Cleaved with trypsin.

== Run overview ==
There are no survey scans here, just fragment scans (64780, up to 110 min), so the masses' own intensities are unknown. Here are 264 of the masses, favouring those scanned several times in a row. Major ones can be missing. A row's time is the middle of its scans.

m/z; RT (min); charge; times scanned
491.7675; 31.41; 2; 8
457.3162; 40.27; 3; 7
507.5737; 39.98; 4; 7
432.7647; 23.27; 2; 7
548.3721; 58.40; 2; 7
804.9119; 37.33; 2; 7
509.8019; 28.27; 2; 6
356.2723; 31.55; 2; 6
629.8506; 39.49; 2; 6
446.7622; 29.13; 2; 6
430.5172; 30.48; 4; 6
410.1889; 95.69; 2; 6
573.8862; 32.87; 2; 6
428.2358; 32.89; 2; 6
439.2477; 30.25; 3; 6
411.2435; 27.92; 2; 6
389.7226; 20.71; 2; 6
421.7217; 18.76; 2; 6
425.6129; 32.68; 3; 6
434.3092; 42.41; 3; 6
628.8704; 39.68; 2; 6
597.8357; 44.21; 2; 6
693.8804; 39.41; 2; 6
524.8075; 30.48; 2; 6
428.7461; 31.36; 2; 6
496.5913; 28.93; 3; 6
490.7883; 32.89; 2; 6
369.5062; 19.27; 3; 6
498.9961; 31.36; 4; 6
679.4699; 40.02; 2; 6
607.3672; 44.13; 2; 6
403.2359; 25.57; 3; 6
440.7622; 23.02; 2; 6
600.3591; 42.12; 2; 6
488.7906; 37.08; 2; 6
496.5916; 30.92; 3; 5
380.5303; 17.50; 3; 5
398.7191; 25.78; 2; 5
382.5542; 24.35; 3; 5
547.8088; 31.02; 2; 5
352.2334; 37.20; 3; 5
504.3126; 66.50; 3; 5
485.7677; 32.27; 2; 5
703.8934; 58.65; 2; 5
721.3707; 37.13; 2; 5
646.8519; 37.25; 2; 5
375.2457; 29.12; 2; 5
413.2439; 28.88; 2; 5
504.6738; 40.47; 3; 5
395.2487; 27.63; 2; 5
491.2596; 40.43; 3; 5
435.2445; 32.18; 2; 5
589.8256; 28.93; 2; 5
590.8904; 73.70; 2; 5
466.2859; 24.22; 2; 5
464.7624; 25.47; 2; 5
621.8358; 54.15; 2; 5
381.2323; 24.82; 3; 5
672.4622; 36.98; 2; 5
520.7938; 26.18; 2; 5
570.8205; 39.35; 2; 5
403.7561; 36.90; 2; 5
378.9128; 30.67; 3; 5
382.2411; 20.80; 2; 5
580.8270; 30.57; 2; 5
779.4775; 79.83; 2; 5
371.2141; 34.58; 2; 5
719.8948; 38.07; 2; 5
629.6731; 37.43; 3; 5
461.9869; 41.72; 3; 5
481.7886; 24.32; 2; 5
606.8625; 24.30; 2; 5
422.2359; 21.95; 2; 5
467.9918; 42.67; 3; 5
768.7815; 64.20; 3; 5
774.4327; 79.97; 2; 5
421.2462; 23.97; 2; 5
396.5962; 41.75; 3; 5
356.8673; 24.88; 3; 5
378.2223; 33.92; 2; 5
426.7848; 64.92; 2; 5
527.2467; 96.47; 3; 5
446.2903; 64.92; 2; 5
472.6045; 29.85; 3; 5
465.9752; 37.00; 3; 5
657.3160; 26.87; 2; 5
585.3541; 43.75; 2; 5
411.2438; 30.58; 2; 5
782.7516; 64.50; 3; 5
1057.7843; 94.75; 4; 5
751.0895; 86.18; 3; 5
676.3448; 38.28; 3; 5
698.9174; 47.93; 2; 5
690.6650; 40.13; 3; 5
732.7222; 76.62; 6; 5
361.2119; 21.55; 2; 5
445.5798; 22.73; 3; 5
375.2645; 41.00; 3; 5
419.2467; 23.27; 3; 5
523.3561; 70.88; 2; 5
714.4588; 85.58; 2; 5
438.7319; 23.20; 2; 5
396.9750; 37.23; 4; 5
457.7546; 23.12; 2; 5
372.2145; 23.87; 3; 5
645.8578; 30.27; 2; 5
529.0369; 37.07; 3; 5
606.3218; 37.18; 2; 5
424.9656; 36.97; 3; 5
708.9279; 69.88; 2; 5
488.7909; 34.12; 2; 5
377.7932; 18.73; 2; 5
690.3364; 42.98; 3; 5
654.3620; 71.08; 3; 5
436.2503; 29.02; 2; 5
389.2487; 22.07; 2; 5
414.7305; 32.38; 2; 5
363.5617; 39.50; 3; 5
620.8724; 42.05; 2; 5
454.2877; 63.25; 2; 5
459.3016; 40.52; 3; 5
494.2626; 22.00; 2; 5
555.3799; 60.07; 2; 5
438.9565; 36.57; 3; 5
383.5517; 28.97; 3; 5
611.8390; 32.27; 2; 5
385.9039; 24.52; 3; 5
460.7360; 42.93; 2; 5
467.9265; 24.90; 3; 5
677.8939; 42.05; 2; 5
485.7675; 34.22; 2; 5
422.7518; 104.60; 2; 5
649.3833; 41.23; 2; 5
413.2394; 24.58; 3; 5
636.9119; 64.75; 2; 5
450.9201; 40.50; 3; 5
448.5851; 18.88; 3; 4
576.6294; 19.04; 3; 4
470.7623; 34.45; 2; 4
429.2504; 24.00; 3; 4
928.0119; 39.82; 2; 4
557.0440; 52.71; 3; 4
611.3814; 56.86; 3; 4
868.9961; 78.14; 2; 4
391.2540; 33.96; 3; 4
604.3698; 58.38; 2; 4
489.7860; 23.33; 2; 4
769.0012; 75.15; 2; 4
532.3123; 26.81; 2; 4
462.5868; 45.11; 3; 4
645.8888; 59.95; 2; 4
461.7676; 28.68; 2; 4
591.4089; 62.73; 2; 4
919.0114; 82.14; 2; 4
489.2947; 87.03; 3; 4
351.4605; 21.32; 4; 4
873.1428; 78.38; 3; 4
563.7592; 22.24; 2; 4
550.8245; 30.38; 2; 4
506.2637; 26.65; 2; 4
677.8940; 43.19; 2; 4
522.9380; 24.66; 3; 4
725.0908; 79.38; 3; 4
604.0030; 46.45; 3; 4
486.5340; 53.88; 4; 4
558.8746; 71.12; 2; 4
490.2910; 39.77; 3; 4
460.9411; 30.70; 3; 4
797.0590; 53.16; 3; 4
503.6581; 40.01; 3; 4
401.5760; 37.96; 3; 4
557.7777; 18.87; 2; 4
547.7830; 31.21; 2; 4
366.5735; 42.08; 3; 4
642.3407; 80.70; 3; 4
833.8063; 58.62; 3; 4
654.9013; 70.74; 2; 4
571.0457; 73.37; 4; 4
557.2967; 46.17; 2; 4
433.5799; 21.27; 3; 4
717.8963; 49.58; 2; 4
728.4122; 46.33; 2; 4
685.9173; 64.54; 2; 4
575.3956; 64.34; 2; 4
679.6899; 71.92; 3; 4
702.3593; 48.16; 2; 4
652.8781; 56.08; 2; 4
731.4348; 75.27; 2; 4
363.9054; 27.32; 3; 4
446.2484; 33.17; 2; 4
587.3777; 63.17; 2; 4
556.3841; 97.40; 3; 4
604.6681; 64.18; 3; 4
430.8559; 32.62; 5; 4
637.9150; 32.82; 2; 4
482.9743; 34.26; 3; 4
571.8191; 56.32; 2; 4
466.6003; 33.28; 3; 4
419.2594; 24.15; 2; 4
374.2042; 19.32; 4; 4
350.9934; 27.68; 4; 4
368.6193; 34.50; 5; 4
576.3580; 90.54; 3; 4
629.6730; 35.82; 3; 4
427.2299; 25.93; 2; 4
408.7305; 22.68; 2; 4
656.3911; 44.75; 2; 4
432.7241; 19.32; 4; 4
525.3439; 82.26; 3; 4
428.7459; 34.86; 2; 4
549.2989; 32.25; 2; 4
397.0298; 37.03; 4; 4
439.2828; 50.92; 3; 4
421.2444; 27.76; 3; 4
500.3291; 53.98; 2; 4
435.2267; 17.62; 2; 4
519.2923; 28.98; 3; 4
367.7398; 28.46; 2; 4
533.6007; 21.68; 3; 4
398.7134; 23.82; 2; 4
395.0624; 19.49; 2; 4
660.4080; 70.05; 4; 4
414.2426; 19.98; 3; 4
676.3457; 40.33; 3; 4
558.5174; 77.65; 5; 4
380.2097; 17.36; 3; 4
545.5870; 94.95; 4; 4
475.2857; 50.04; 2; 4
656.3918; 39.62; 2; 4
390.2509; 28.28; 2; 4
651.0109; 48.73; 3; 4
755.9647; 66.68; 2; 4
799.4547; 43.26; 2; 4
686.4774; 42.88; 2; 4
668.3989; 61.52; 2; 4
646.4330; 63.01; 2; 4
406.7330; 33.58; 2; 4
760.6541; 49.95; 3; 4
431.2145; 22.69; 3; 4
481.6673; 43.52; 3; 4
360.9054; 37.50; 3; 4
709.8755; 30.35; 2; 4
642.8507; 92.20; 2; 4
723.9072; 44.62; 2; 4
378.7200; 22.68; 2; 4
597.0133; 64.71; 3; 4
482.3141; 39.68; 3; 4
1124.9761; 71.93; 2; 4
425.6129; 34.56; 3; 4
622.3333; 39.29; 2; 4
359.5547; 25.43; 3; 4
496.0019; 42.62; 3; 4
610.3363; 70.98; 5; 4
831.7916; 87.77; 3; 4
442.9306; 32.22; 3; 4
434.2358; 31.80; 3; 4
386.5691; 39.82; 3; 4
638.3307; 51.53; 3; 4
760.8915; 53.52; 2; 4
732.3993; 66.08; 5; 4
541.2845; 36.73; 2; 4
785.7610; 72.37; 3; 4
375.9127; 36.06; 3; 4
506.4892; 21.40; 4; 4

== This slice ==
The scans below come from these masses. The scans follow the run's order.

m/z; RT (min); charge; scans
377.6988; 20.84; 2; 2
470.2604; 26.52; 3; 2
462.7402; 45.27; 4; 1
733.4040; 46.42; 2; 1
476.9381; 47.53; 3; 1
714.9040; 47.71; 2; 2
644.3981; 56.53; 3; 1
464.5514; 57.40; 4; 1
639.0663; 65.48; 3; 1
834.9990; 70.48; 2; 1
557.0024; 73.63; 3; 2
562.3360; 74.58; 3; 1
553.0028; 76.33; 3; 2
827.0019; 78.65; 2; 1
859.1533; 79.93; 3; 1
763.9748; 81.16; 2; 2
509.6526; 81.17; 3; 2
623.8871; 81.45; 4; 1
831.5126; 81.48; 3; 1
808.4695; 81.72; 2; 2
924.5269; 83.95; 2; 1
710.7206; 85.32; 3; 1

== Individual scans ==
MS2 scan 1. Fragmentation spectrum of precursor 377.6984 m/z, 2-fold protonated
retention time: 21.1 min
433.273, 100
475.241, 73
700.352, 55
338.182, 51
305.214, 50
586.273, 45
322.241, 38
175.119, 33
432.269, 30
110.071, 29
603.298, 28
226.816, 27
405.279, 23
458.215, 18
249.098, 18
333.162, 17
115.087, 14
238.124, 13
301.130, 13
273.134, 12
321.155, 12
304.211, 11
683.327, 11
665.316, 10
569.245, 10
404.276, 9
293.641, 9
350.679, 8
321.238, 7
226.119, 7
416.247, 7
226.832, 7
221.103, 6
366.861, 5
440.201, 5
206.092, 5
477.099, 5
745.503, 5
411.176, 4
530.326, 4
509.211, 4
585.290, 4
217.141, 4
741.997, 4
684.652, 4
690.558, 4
Rank 1: unidentified

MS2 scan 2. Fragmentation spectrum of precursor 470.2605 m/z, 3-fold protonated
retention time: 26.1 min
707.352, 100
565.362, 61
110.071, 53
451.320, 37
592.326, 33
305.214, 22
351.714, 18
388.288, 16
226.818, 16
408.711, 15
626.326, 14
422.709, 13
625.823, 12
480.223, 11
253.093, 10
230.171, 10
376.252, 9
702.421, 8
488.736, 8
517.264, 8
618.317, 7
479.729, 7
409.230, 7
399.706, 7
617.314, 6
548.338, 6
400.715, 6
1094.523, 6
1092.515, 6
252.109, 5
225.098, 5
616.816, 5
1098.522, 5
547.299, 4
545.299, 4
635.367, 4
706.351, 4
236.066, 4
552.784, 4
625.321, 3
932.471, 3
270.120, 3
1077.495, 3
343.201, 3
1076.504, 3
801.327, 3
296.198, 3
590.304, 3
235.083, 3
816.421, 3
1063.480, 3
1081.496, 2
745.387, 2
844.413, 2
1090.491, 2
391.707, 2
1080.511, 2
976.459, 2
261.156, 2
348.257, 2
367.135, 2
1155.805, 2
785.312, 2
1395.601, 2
Rank 1: (tmtpro)-ATDDHNK(tmtpro)
Confidence in the match: 99%
Not ruled out: n/a
Peaks accounted for: imm(H) 110.071, internal DH-28 225.098, internal HN 252.109, internal DH 253.093, cleaved tag 305.214, y3-17^2+ 343.201, a1 348.257, y3^2+ 351.714, internal DHN 367.135, b1 376.252, y4-17^2+ 400.715, y4^2+ 409.230, b5^2+ 422.709, y1 451.320, b6^2+ 479.729, y6^2+ 517.264, y2-17 548.338, y2 565.362, b3 592.326, y3 702.421, b4 707.352, a5 816.421, b5 844.413, y5 932.471

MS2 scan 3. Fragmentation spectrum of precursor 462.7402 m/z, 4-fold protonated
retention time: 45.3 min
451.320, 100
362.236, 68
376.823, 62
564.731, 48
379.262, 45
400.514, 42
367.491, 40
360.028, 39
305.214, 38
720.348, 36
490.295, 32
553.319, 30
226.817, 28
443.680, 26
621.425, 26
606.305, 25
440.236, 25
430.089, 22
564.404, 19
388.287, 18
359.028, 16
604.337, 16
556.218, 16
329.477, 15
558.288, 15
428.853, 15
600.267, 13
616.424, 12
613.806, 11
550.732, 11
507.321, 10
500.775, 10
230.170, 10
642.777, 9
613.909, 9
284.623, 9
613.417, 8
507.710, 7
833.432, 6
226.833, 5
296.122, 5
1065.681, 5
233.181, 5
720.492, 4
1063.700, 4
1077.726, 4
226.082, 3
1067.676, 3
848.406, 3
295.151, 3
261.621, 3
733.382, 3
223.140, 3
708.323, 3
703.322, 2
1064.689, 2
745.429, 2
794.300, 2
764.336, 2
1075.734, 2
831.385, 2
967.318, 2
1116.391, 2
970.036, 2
Rank 1: not identified
A peptide near this m/z would explain some peaks: (tmtpro)-DADNLLQHR, charge 3, m/z 462.59; its peaks: y3 440.236, y4 553.319, b3 606.305, b4 720.348, b5 833.432

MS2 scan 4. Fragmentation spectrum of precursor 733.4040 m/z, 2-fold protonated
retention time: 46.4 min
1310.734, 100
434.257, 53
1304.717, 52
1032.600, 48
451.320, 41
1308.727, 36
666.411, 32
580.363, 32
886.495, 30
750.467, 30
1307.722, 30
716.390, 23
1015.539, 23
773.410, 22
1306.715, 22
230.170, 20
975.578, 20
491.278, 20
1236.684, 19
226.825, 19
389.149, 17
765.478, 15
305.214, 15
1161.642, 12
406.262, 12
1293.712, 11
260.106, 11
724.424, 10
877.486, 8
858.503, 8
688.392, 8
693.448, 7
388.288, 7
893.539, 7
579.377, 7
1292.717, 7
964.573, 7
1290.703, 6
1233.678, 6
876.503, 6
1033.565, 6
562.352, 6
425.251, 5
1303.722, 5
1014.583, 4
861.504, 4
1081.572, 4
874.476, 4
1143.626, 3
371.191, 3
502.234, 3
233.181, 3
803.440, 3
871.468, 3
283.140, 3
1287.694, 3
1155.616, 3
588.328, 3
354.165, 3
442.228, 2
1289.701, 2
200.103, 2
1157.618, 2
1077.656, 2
Rank 1: MQELAQVSQK(tmtpro)
Confidence in the match: 99%
Not ruled out: n/a
Peaks accounted for: b2 260.106, cleaved tag 305.214, b3 389.149, y1 451.320, b4 502.234, y2-17 562.352, y2 579.377, y3 666.411, y4 765.478, y5-17 876.503, y5 893.539, y6 964.573, y7 1077.656

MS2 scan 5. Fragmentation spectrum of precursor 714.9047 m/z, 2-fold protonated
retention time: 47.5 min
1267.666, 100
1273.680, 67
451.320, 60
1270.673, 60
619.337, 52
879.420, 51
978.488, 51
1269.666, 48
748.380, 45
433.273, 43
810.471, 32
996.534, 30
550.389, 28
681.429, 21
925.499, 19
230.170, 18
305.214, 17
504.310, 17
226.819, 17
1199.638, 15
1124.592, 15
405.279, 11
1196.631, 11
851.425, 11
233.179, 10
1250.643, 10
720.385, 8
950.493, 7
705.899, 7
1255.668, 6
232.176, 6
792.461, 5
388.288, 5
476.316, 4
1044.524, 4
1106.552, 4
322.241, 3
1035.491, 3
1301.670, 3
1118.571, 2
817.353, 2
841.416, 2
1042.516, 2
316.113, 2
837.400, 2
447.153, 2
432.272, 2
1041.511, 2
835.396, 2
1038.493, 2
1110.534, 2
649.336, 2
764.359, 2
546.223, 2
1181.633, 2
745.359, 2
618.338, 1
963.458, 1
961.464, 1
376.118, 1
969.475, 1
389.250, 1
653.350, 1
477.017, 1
Rank 1: (tmtpro)-QADEMVK(tmtpro)
Confidence in the match: 99%
Not ruled out: n/a
Peaks accounted for: cleaved tag 305.214, internal ADE 316.113, internal DEM 376.118, a1 405.279, b1 433.273, internal ADEM 447.153, y1 451.320, a2 476.316, b2 504.310, y2 550.389, b3 619.337, y3 681.429, prec-18^2+ 705.899, a4 720.385, b4 748.380, y4-18 792.461, y4 810.471, a5 851.425, b5 879.420, y5 925.499, a6 950.493, b6-17 961.464, b6 978.488, y6 996.534

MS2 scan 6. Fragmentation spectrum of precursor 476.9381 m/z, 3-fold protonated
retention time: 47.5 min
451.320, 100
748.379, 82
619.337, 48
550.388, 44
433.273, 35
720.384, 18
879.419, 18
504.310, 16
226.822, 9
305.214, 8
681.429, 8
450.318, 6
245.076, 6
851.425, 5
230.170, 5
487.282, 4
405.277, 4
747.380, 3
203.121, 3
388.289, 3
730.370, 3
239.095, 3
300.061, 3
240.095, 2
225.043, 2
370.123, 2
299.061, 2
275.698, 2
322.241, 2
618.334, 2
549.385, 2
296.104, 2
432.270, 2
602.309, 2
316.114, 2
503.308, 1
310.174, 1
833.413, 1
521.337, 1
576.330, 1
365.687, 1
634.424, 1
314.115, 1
Same neutral mass as scan 5, in a different charge state and at about the same time. The peaks in common include that scan's b1, b2, b3, b4, b5, y1, y2 and y3.
Rank 1: (tmtpro)-QADEMVK(tmtpro)
Confidence in the match: 99%
Not ruled out: n/a
Peaks accounted for: internal DE 245.076, y2^2+ 275.698, cleaved tag 305.214, internal ADE 316.114, a1 405.277, b1 433.273, y1 451.320, b2-17 487.282, b2 504.310, y2 550.388, b3-17 602.309, b3 619.337, y3 681.429, a4 720.384, b4-18 730.370, b4 748.379, a5 851.425, b5 879.419

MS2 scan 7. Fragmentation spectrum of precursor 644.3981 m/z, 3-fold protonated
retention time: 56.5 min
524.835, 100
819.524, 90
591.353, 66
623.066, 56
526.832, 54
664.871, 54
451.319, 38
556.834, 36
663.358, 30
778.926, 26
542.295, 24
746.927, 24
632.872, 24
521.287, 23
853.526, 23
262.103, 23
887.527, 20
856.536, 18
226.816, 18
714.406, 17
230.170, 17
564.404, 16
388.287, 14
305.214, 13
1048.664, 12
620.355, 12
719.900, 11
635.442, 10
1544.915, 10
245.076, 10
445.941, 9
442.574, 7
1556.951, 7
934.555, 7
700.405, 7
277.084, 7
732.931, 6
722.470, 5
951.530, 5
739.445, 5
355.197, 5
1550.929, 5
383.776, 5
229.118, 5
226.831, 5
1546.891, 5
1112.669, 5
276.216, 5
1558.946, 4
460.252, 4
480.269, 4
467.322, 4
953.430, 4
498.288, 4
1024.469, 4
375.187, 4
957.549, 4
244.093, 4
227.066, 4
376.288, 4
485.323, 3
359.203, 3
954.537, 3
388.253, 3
Rank 1: (tmtpro)-M(ox)K(tmtpro)IDPSAIK(tmtpro)
Confidence in the match: 99%
Not ruled out: n/a
Peaks accounted for: cleaved tag 305.214, y1 451.319, b4^2+ 556.834, y2 564.404, prec-64^3+ 623.066, y3 635.442, y4 722.470, y5 819.524, y6 934.555, b4-64 1048.664, b4 1112.669
Probably mixed in: (tmtpro)-VRQEEHIELIASENYTSPR, charge 4, m/z 644.59; its peaks: y3 359.203, y4 460.252, y8 953.430, y9 1024.469

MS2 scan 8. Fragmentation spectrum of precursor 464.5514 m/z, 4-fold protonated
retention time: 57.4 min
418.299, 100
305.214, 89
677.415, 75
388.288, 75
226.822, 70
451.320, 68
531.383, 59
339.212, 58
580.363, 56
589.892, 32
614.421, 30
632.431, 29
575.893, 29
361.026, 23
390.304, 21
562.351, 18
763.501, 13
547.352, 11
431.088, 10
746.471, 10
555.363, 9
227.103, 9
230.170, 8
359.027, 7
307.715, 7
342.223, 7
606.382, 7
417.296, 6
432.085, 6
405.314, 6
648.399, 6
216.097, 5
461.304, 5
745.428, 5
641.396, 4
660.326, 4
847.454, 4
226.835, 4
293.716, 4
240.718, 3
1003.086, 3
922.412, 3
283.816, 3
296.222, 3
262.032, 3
Rank 1: (tmtpro)-LLTNK(tmtpro)PEK(tmtpro)
Confidence in the match: 99%
Not ruled out: n/a
Peaks accounted for: internal TN 216.097, internal PE 227.103, cleaved tag 305.214, y3^2+ 339.212, a1 390.304, b1 418.299, y1 451.320, b2 531.383, internal NK(tmtpro) 547.352, y4^2+ 555.363, y2-18 562.351, y2 580.363, b5^2+ 589.892, b3-18 614.421, b3 632.431, internal TNK(tmtpro) 648.399, y3 677.415, b4 746.471

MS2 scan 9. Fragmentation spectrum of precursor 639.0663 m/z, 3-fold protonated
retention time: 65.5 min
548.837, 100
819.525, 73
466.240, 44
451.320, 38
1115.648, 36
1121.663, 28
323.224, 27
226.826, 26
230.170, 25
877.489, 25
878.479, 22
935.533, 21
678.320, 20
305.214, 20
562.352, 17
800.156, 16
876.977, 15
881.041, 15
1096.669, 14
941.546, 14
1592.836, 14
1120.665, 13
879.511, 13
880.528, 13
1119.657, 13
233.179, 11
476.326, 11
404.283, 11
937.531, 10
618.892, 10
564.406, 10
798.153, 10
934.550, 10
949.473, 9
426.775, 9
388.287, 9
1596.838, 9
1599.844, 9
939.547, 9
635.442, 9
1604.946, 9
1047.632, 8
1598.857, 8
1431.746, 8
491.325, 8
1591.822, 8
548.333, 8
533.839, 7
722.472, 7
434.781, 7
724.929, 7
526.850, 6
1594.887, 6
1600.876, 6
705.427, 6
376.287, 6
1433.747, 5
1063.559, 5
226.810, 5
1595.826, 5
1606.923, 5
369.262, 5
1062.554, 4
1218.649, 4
Against scan 7, the neutral mass is about 16.00 Da lighter. Shared peaks include that scan's y1, y2, y3, y4, y5 and y6. Moved by the same mass, divided by the ion's charge: scan 7's b4 to 1096.669, b4^2+ to 548.837.
Rank 1: (tmtpro)-MK(tmtpro)IDPSAIK(tmtpro)
Confidence in the match: 99%
Not ruled out: n/a
Peaks accounted for: cleaved tag 305.214, b2^2+ 434.781, y1 451.320, b3^2+ 491.325, b4^2+ 548.837, y2 564.406, y3 635.442, y4 722.472, y5 819.525, y6 934.550, y7 1047.632, b4 1096.669

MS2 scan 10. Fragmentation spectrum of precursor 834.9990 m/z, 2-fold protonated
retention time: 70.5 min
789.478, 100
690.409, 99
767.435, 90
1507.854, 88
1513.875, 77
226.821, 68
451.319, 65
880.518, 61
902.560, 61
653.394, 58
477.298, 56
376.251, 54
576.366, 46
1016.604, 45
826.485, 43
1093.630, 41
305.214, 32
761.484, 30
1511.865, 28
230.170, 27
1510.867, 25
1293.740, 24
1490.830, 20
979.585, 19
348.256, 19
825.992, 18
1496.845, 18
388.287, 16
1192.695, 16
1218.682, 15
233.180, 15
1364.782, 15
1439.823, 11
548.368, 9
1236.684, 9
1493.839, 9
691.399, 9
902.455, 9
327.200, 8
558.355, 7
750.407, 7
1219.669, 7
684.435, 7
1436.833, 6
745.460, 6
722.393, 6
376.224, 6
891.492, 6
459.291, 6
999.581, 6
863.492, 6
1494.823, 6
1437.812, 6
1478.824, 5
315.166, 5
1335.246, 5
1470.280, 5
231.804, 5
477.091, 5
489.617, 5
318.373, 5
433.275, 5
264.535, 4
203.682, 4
Rank 1: (tmtpro)-ATVNVLNW(ox)K(tmtpro)
Confidence in the match: 90%
Not ruled out: n/a
Peaks accounted for: cleaved tag 305.214, internal TVN 315.166, internal NVL 327.200, a1 348.256, b1 376.251, y1 451.319, b2-18 459.291, b2 477.298, a3 548.368, b3-18 558.355, b3 576.366, y2 653.394, b4 690.409, y3-17 750.407, a5 761.484, y3 767.435, b5 789.478, prec-18^2+ 825.992, prec-17^2+ 826.485, y4-17 863.492, y4 880.518, b6 902.560, y5 979.585, b7-17 999.581, b7 1016.604, y6 1093.630, y7 1192.695, b8 1218.682, y8 1293.740

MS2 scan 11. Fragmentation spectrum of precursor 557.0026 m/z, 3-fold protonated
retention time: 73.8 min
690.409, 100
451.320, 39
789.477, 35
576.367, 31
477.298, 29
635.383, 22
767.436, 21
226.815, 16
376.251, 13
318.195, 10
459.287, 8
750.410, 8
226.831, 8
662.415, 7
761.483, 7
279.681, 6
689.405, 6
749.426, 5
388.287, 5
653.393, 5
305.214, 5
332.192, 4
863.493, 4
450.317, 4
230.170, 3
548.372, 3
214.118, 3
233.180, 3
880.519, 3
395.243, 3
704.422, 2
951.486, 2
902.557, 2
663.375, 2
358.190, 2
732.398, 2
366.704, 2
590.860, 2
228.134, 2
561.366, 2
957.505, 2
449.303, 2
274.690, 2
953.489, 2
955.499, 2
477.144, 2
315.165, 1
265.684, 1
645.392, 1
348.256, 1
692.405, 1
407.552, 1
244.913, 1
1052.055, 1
The same neutral mass as scan 10, in a different charge state, but 3 min later. The peaks in common include scan 10's b3, b4, b5, b6, y1, y2, y3 and y4.
Rank 1: (tmtpro)-ATVNVLNW(ox)K(tmtpro)
Confidence in the match: 90%
Not ruled out: n/a
Peaks accounted for: internal VN 214.118, internal LN 228.134, cleaved tag 305.214, internal TVN 315.165, a1 348.256, b1 376.251, a2 449.303, y1 451.320, b2-18 459.287, b2 477.298, a3 548.372, b3 576.367, y2-18 635.383, y2 653.393, a4 662.415, b4 690.409, y3-18 749.426, y3-17 750.410, a5 761.483, y3 767.436, b5 789.477, y4-17 863.493, y4 880.519, b6 902.557

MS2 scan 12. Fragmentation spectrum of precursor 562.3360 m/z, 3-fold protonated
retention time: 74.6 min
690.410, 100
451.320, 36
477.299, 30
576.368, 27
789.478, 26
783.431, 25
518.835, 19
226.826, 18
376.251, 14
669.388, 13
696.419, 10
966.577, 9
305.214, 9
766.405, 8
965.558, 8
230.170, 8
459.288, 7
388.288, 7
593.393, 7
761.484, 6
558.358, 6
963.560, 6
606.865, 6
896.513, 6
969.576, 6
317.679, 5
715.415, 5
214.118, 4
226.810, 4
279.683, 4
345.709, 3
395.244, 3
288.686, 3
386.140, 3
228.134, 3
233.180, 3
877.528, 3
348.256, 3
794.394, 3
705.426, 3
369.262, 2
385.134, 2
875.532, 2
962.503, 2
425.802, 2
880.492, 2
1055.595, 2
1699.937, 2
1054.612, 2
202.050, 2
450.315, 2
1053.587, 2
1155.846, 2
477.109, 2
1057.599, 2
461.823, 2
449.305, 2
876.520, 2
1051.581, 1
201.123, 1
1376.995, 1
Against scan 11, this peptide measures about 16.00 Da heavier. The peaks in common include that scan's b1, b2, b3, b4, b5 and y1. Moved by the same mass: scan 11's y2 to 669.388, y3 to 783.431, y4 to 896.513.
Rank 1: (tmtpro)-ATVNVLNW(diox)K(tmtpro)
Confidence in the match: 90%
Not ruled out: n/a
Peaks accounted for: internal TV 201.123, internal VN 214.118, internal LN 228.134, cleaved tag 305.214, a1 348.256, b1 376.251, a2 449.305, y1 451.320, b2-18 459.288, b2 477.299, b3-18 558.358, b3 576.368, y2 669.388, b4 690.410, a5 761.484, y3-17 766.405, y3 783.431, b5 789.478, y4 896.513

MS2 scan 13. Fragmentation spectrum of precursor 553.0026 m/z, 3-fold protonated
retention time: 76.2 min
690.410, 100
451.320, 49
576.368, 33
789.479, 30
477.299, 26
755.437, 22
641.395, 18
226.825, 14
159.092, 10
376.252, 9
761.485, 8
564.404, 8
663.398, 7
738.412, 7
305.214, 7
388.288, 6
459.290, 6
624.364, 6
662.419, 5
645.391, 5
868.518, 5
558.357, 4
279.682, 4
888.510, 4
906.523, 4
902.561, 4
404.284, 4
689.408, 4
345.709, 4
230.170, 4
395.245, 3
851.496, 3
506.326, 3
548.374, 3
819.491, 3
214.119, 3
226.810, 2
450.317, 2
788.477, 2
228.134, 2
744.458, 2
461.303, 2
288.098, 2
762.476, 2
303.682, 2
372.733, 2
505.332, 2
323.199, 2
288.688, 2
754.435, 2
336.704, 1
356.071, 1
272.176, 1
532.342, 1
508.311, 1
Relative to scan 10, this peptide measures about 12.00 Da lighter. Shared peaks include that scan's b1, b2, b3, b4, b5, b6 and y1. Moved by the same mass: that scan's y2 to 641.395, y3 to 755.437, y4 to 868.518.
Rank 1: (tmtpro)-ATVNVLNW(kyn)K(tmtpro)
Confidence in the match: 90%
Not ruled out: n/a
Peaks accounted for: imm(W) 159.092, internal VN 214.119, internal LN 228.134, cleaved tag 305.214, b1 376.252, y1 451.320, b2-18 459.290, b2 477.299, a3 548.374, b3-18 558.357, b3 576.368, y2-17 624.364, y2 641.395, a4 662.419, b4 690.410, y3-17 738.412, y3 755.437, a5 761.485, b5 789.479, y4-17 851.496, y4 868.518, b6 902.561

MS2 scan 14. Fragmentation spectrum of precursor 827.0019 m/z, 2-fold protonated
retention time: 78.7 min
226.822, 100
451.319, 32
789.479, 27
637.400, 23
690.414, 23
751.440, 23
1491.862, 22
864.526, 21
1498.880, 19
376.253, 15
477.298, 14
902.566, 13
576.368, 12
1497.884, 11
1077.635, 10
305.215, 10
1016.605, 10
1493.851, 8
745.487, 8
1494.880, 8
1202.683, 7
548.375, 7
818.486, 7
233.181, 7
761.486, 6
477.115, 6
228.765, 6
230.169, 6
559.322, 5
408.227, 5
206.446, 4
Relative to scan 13, this peptide measures about 4.00 Da lighter. The peaks in common include scan 13's b1, b2, b3, b4, b5, b6 and y1. Shifted by that mass: that scan's y2 to 637.400, y3 to 751.440, y4 to 864.526.
Rank 1: (tmtpro)-ATVNVLNWK(tmtpro)
Confidence in the match: 99%
Not ruled out: n/a
Peaks accounted for: cleaved tag 305.215, b1 376.253, y1 451.319, b2 477.298, a3 548.375, b3 576.368, y2 637.400, b4 690.414, y3 751.440, a5 761.486, b5 789.479, prec-17^2+ 818.486, y4 864.526, b6 902.566, b7 1016.605, y6 1077.635, b8 1202.683

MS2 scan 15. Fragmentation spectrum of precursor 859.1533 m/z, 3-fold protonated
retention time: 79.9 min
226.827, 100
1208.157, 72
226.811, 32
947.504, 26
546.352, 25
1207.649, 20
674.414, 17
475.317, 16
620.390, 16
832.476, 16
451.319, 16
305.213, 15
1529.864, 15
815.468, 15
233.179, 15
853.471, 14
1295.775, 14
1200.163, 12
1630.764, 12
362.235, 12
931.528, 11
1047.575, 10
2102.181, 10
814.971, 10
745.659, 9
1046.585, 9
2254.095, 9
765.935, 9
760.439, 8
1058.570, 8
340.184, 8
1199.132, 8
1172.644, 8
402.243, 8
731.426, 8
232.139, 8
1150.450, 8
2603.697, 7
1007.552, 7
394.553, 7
Rank 1: (tmtpro)-GLAQGTDVSFGSFGLK(tmtpro)AVGR
Confidence in the match: 99%
Not ruled out: n/a
Peaks accounted for: y2 232.139, cleaved tag 305.213, b1 362.235, y4 402.243, b2 475.317, b3 546.352, b4 674.414, b5 731.426, y13^2+ 814.971, y13^2+ M+1 815.468, b6 832.476, prec-17^3+ 853.471, b7 947.504, b8 1046.585, b18^2+ 1172.644, y10 1295.775, y12 1529.864

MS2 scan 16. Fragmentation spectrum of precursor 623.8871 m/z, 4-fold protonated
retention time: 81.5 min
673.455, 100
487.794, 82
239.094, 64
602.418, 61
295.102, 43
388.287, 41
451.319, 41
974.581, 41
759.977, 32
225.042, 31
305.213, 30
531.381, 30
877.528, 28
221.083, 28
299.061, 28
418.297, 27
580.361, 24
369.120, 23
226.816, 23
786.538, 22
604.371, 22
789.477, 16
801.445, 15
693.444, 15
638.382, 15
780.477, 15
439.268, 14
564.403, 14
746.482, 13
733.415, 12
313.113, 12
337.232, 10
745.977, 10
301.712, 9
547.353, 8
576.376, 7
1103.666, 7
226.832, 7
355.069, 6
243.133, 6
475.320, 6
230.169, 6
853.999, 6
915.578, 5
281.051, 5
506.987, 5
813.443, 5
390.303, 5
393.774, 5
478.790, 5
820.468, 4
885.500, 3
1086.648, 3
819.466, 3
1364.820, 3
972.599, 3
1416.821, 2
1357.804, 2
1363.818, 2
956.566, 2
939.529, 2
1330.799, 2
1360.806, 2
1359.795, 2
Rank 1: (tmtpro)-LIAALEGNK(tmtpro)PPSLEK(tmtpro)
Confidence in the match: 99%
Not ruled out: n/a
Peaks accounted for: internal LE 243.133, cleaved tag 305.213, a1 390.303, b1 418.297, y5^2+ 439.268, y1 451.319, y6-18^2+ 478.790, y6^2+ 487.794, b2 531.381, internal NK(tmtpro) 547.353, y2 580.361, b3 602.418, internal GNK(tmtpro) 604.371, b4 673.455, y3 693.444, internal EGNK(tmtpro) 733.415, b9^2+ 759.977, y4 780.477, b5 786.538, y9^2+ 789.477, y10^2+ 853.999, y5 877.528, b6 915.578, y6-18 956.566, b7 972.599, y6 974.581, b8 1086.648

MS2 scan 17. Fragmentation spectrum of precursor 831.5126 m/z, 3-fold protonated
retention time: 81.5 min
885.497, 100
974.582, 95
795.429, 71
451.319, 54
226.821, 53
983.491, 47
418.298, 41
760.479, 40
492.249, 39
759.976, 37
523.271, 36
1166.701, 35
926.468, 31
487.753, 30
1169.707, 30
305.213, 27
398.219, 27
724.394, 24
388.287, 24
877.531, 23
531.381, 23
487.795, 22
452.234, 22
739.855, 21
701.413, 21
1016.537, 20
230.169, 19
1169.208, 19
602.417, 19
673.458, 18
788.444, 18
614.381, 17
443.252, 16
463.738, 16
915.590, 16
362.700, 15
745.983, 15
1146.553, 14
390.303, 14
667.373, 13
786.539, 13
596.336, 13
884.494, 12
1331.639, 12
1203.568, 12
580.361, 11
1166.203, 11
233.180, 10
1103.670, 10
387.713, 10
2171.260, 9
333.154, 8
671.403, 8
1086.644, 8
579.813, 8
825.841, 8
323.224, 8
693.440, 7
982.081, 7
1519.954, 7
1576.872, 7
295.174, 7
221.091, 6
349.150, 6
The same neutral mass as scan 16, in a different charge state and at about the same time. The peaks in common include that scan's b8, b9^2+, y1, y2, y3, y5, y6 and y6^2+.
Rank 1: (tmtpro)-LIAALEGNK(tmtpro)PPSLEK(tmtpro)
Confidence in the match: 99%
Not ruled out: n/a
Peaks accounted for: cleaved tag 305.213, a1 390.303, b1 418.298, y1 451.319, y6^2+ 487.795, b2 531.381, y2 580.361, b3 602.417, b4 673.458, y3 693.440, b9^2+ 759.976, b9^2+ M+1 760.479, b5 786.539, prec-17^3+ 825.841, y5 877.531, b6 915.590, y6 974.582, b8 1086.644
Probably mixed in: (tmtpro)-GSFAGAMGYGQFMPSSYK(tmtpro), charge 3, m/z 832.08; its peaks: b3 596.336, y2 614.381, b4 667.373, y3 701.413, b5 724.394, y4 788.444, b6 795.429, y5 885.497, b7 926.468, b8 983.491, y6 1016.537, b9 1146.553, b10 1203.568, b11 1331.639

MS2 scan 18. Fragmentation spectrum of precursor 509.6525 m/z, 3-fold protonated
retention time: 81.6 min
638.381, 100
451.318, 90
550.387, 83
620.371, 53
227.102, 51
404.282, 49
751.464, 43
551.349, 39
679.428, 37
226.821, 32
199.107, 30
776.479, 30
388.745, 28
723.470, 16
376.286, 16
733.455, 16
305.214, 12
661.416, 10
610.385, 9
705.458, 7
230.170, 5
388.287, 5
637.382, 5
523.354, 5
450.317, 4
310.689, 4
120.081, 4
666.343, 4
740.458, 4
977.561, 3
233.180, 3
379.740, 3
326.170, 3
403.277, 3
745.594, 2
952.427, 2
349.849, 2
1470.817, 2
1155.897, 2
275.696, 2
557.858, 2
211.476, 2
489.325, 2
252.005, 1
Rank 1: (tmtpro)-VFSLPEVK(tmtpro)
Confidence in the match: 99%
Not ruled out: n/a
Peaks accounted for: imm(F) 120.081, internal PE-28 199.107, internal PE 227.102, y2^2+ 275.696, cleaved tag 305.214, internal PEV 326.170, a1 376.286, y4-18^2+ 379.740, y4^2+ 388.745, b1 404.282, y1 451.318, a2 523.354, y2 550.387, b2 551.349, a3 610.385, b3-18 620.371, b3 638.381, y3-18 661.416, y3 679.428, a4 723.470, b4-18 733.455, b4 751.464, y4 776.479, b6 977.561

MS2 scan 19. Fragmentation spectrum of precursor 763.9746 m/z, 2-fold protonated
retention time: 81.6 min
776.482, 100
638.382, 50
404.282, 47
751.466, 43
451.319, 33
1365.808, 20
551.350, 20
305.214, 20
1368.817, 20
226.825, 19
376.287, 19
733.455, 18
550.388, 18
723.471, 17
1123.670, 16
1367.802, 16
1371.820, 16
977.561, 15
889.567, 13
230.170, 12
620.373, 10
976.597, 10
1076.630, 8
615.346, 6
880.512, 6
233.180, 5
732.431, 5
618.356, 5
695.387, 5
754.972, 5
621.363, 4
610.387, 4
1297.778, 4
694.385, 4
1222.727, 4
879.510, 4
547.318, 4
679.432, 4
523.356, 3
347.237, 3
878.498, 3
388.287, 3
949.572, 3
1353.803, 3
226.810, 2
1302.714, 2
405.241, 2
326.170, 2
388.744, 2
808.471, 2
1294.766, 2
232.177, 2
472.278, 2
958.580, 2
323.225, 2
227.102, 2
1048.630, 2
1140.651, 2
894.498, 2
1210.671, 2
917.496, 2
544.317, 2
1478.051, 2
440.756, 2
Same neutral mass as scan 18, at another charge and at about the same time. Shared peaks include that scan's b3, b4, b6, y1, y2, y3, y4 and y4^2+.
Rank 1: (tmtpro)-VFSLPEVK(tmtpro)
Confidence in the match: 99%
Not ruled out: n/a
Peaks accounted for: internal PE 227.102, cleaved tag 305.214, internal PEV 326.170, a1 376.287, y4^2+ 388.744, b1 404.282, y1 451.319, a2 523.356, y2 550.388, b2 551.350, a3 610.387, b3-18 620.373, b3 638.382, y3 679.432, a4 723.471, b4-18 733.455, b4 751.466, prec-18^2+ 754.972, y4 776.482, y5 889.567, a6 949.572, y6-18 958.580, y6 976.597, b6 977.561, a7 1048.630, b7 1076.630, y7 1123.670

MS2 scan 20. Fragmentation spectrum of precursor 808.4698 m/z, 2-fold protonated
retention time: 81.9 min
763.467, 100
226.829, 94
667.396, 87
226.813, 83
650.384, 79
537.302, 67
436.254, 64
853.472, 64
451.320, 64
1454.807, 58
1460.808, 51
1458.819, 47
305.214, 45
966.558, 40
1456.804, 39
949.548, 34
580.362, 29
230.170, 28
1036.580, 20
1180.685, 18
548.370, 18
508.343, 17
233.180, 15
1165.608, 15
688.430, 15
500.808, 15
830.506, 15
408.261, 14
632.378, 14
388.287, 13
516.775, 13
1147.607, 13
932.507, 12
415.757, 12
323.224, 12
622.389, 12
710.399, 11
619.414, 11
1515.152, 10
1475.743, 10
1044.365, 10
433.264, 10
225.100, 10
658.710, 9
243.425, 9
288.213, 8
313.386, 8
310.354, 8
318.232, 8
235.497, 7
Rank 1: (tmtpro)-MTILWSEK(tmtpro)
Confidence in the match: 99%
Not ruled out: n/a
Peaks accounted for: cleaved tag 305.214, a1 408.261, b1 436.254, y1 451.320, b2 537.302, y2 580.362, a3 622.389, b3-18 632.378, b3 650.384, y3 667.396, b4 763.467, y4 853.472, b5 949.548, y5 966.558, b6 1036.580, b7-18 1147.607, y7 1180.685

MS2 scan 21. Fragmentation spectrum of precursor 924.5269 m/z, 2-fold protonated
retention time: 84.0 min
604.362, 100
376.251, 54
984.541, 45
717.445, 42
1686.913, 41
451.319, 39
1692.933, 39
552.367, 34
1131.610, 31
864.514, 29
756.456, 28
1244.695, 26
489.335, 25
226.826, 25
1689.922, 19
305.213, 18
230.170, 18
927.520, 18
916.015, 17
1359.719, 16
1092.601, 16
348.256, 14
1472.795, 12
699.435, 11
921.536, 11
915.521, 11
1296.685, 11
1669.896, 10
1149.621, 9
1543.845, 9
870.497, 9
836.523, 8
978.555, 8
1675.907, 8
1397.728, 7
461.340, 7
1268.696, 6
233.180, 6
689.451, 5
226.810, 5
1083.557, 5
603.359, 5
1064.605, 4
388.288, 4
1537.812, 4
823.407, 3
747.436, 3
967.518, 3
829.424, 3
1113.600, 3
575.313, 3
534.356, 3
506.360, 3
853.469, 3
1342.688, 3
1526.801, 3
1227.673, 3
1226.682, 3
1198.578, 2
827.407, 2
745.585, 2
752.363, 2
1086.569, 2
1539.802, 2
Rank 1: (tmtpro)-AIDLFGGNGFTK(tmtpro)
Confidence in the match: 99%
Not ruled out: n/a
Peaks accounted for: cleaved tag 305.213, a1 348.256, b1 376.251, y1 451.319, a2 461.340, b2 489.335, y2-18 534.356, y2 552.367, b3 604.362, a4 689.451, y3 699.435, b4 717.445, y4 756.456, a5 836.523, y5-17 853.469, b5 864.514, y5 870.497, prec-18^2+ 915.521, prec-17^2+ 916.015, b6 921.536, y6 927.520, y7-17 967.518, b7 978.555, y7 984.541, a8 1064.605, b8 1092.601, y8-18 1113.600, y8 1131.610, b9 1149.621, y9-18 1226.682, y9-17 1227.673, y9 1244.695, a10 1268.696, b10 1296.685, y10-17 1342.688, y10 1359.719, b11 1397.728, y11 1472.795

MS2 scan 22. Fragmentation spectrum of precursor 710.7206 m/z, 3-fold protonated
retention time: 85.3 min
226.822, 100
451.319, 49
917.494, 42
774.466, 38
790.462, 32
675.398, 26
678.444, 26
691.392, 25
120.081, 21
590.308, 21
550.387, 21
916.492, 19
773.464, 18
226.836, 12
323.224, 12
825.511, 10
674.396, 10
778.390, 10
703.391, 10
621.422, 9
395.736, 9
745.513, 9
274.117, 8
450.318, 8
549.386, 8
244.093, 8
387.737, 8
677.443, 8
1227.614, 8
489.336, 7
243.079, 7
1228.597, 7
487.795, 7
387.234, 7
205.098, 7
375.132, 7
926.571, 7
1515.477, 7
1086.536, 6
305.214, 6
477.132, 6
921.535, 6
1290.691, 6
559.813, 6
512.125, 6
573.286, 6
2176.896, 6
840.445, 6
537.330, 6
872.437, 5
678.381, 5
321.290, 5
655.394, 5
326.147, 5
Rank 1: (tmtpro)-SDLAVIAAMNHIGVAMGR
Confidence in the match: 90%
Not ruled out: n/a
Peaks accounted for: cleaved tag 305.214, y6-17 573.286, y6 590.308, b4 691.392, y7 703.391, b5 790.462, y8 840.445, y12 1227.614, b10 1290.691

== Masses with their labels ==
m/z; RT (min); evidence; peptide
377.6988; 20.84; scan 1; no label
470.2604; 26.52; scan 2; (tmtpro)-ATDDHNK(tmtpro)
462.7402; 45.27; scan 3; no label
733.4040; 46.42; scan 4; MQELAQVSQK(tmtpro)
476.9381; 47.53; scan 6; (tmtpro)-QADEMVK(tmtpro)
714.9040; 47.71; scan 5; (tmtpro)-QADEMVK(tmtpro)
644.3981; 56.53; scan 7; (tmtpro)-M(ox)K(tmtpro)IDPSAIK(tmtpro)
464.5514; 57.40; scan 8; (tmtpro)-LLTNK(tmtpro)PEK(tmtpro)
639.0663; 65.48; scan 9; (tmtpro)-MK(tmtpro)IDPSAIK(tmtpro)
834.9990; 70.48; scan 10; (tmtpro)-ATVNVLNW(ox)K(tmtpro)
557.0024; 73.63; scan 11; (tmtpro)-ATVNVLNW(ox)K(tmtpro)
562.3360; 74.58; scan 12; (tmtpro)-ATVNVLNW(diox)K(tmtpro)
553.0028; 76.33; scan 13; (tmtpro)-ATVNVLNW(kyn)K(tmtpro)
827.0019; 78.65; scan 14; (tmtpro)-ATVNVLNWK(tmtpro)
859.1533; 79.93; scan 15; (tmtpro)-GLAQGTDVSFGSFGLK(tmtpro)AVGR
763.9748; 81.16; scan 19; (tmtpro)-VFSLPEVK(tmtpro)
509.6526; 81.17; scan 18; (tmtpro)-VFSLPEVK(tmtpro)
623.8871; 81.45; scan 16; (tmtpro)-LIAALEGNK(tmtpro)PPSLEK(tmtpro)
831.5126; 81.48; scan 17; (tmtpro)-LIAALEGNK(tmtpro)PPSLEK(tmtpro)
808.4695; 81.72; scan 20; (tmtpro)-MTILWSEK(tmtpro)
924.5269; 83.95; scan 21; (tmtpro)-AIDLFGGNGFTK(tmtpro)
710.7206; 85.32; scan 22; (tmtpro)-SDLAVIAAMNHIGVAMGR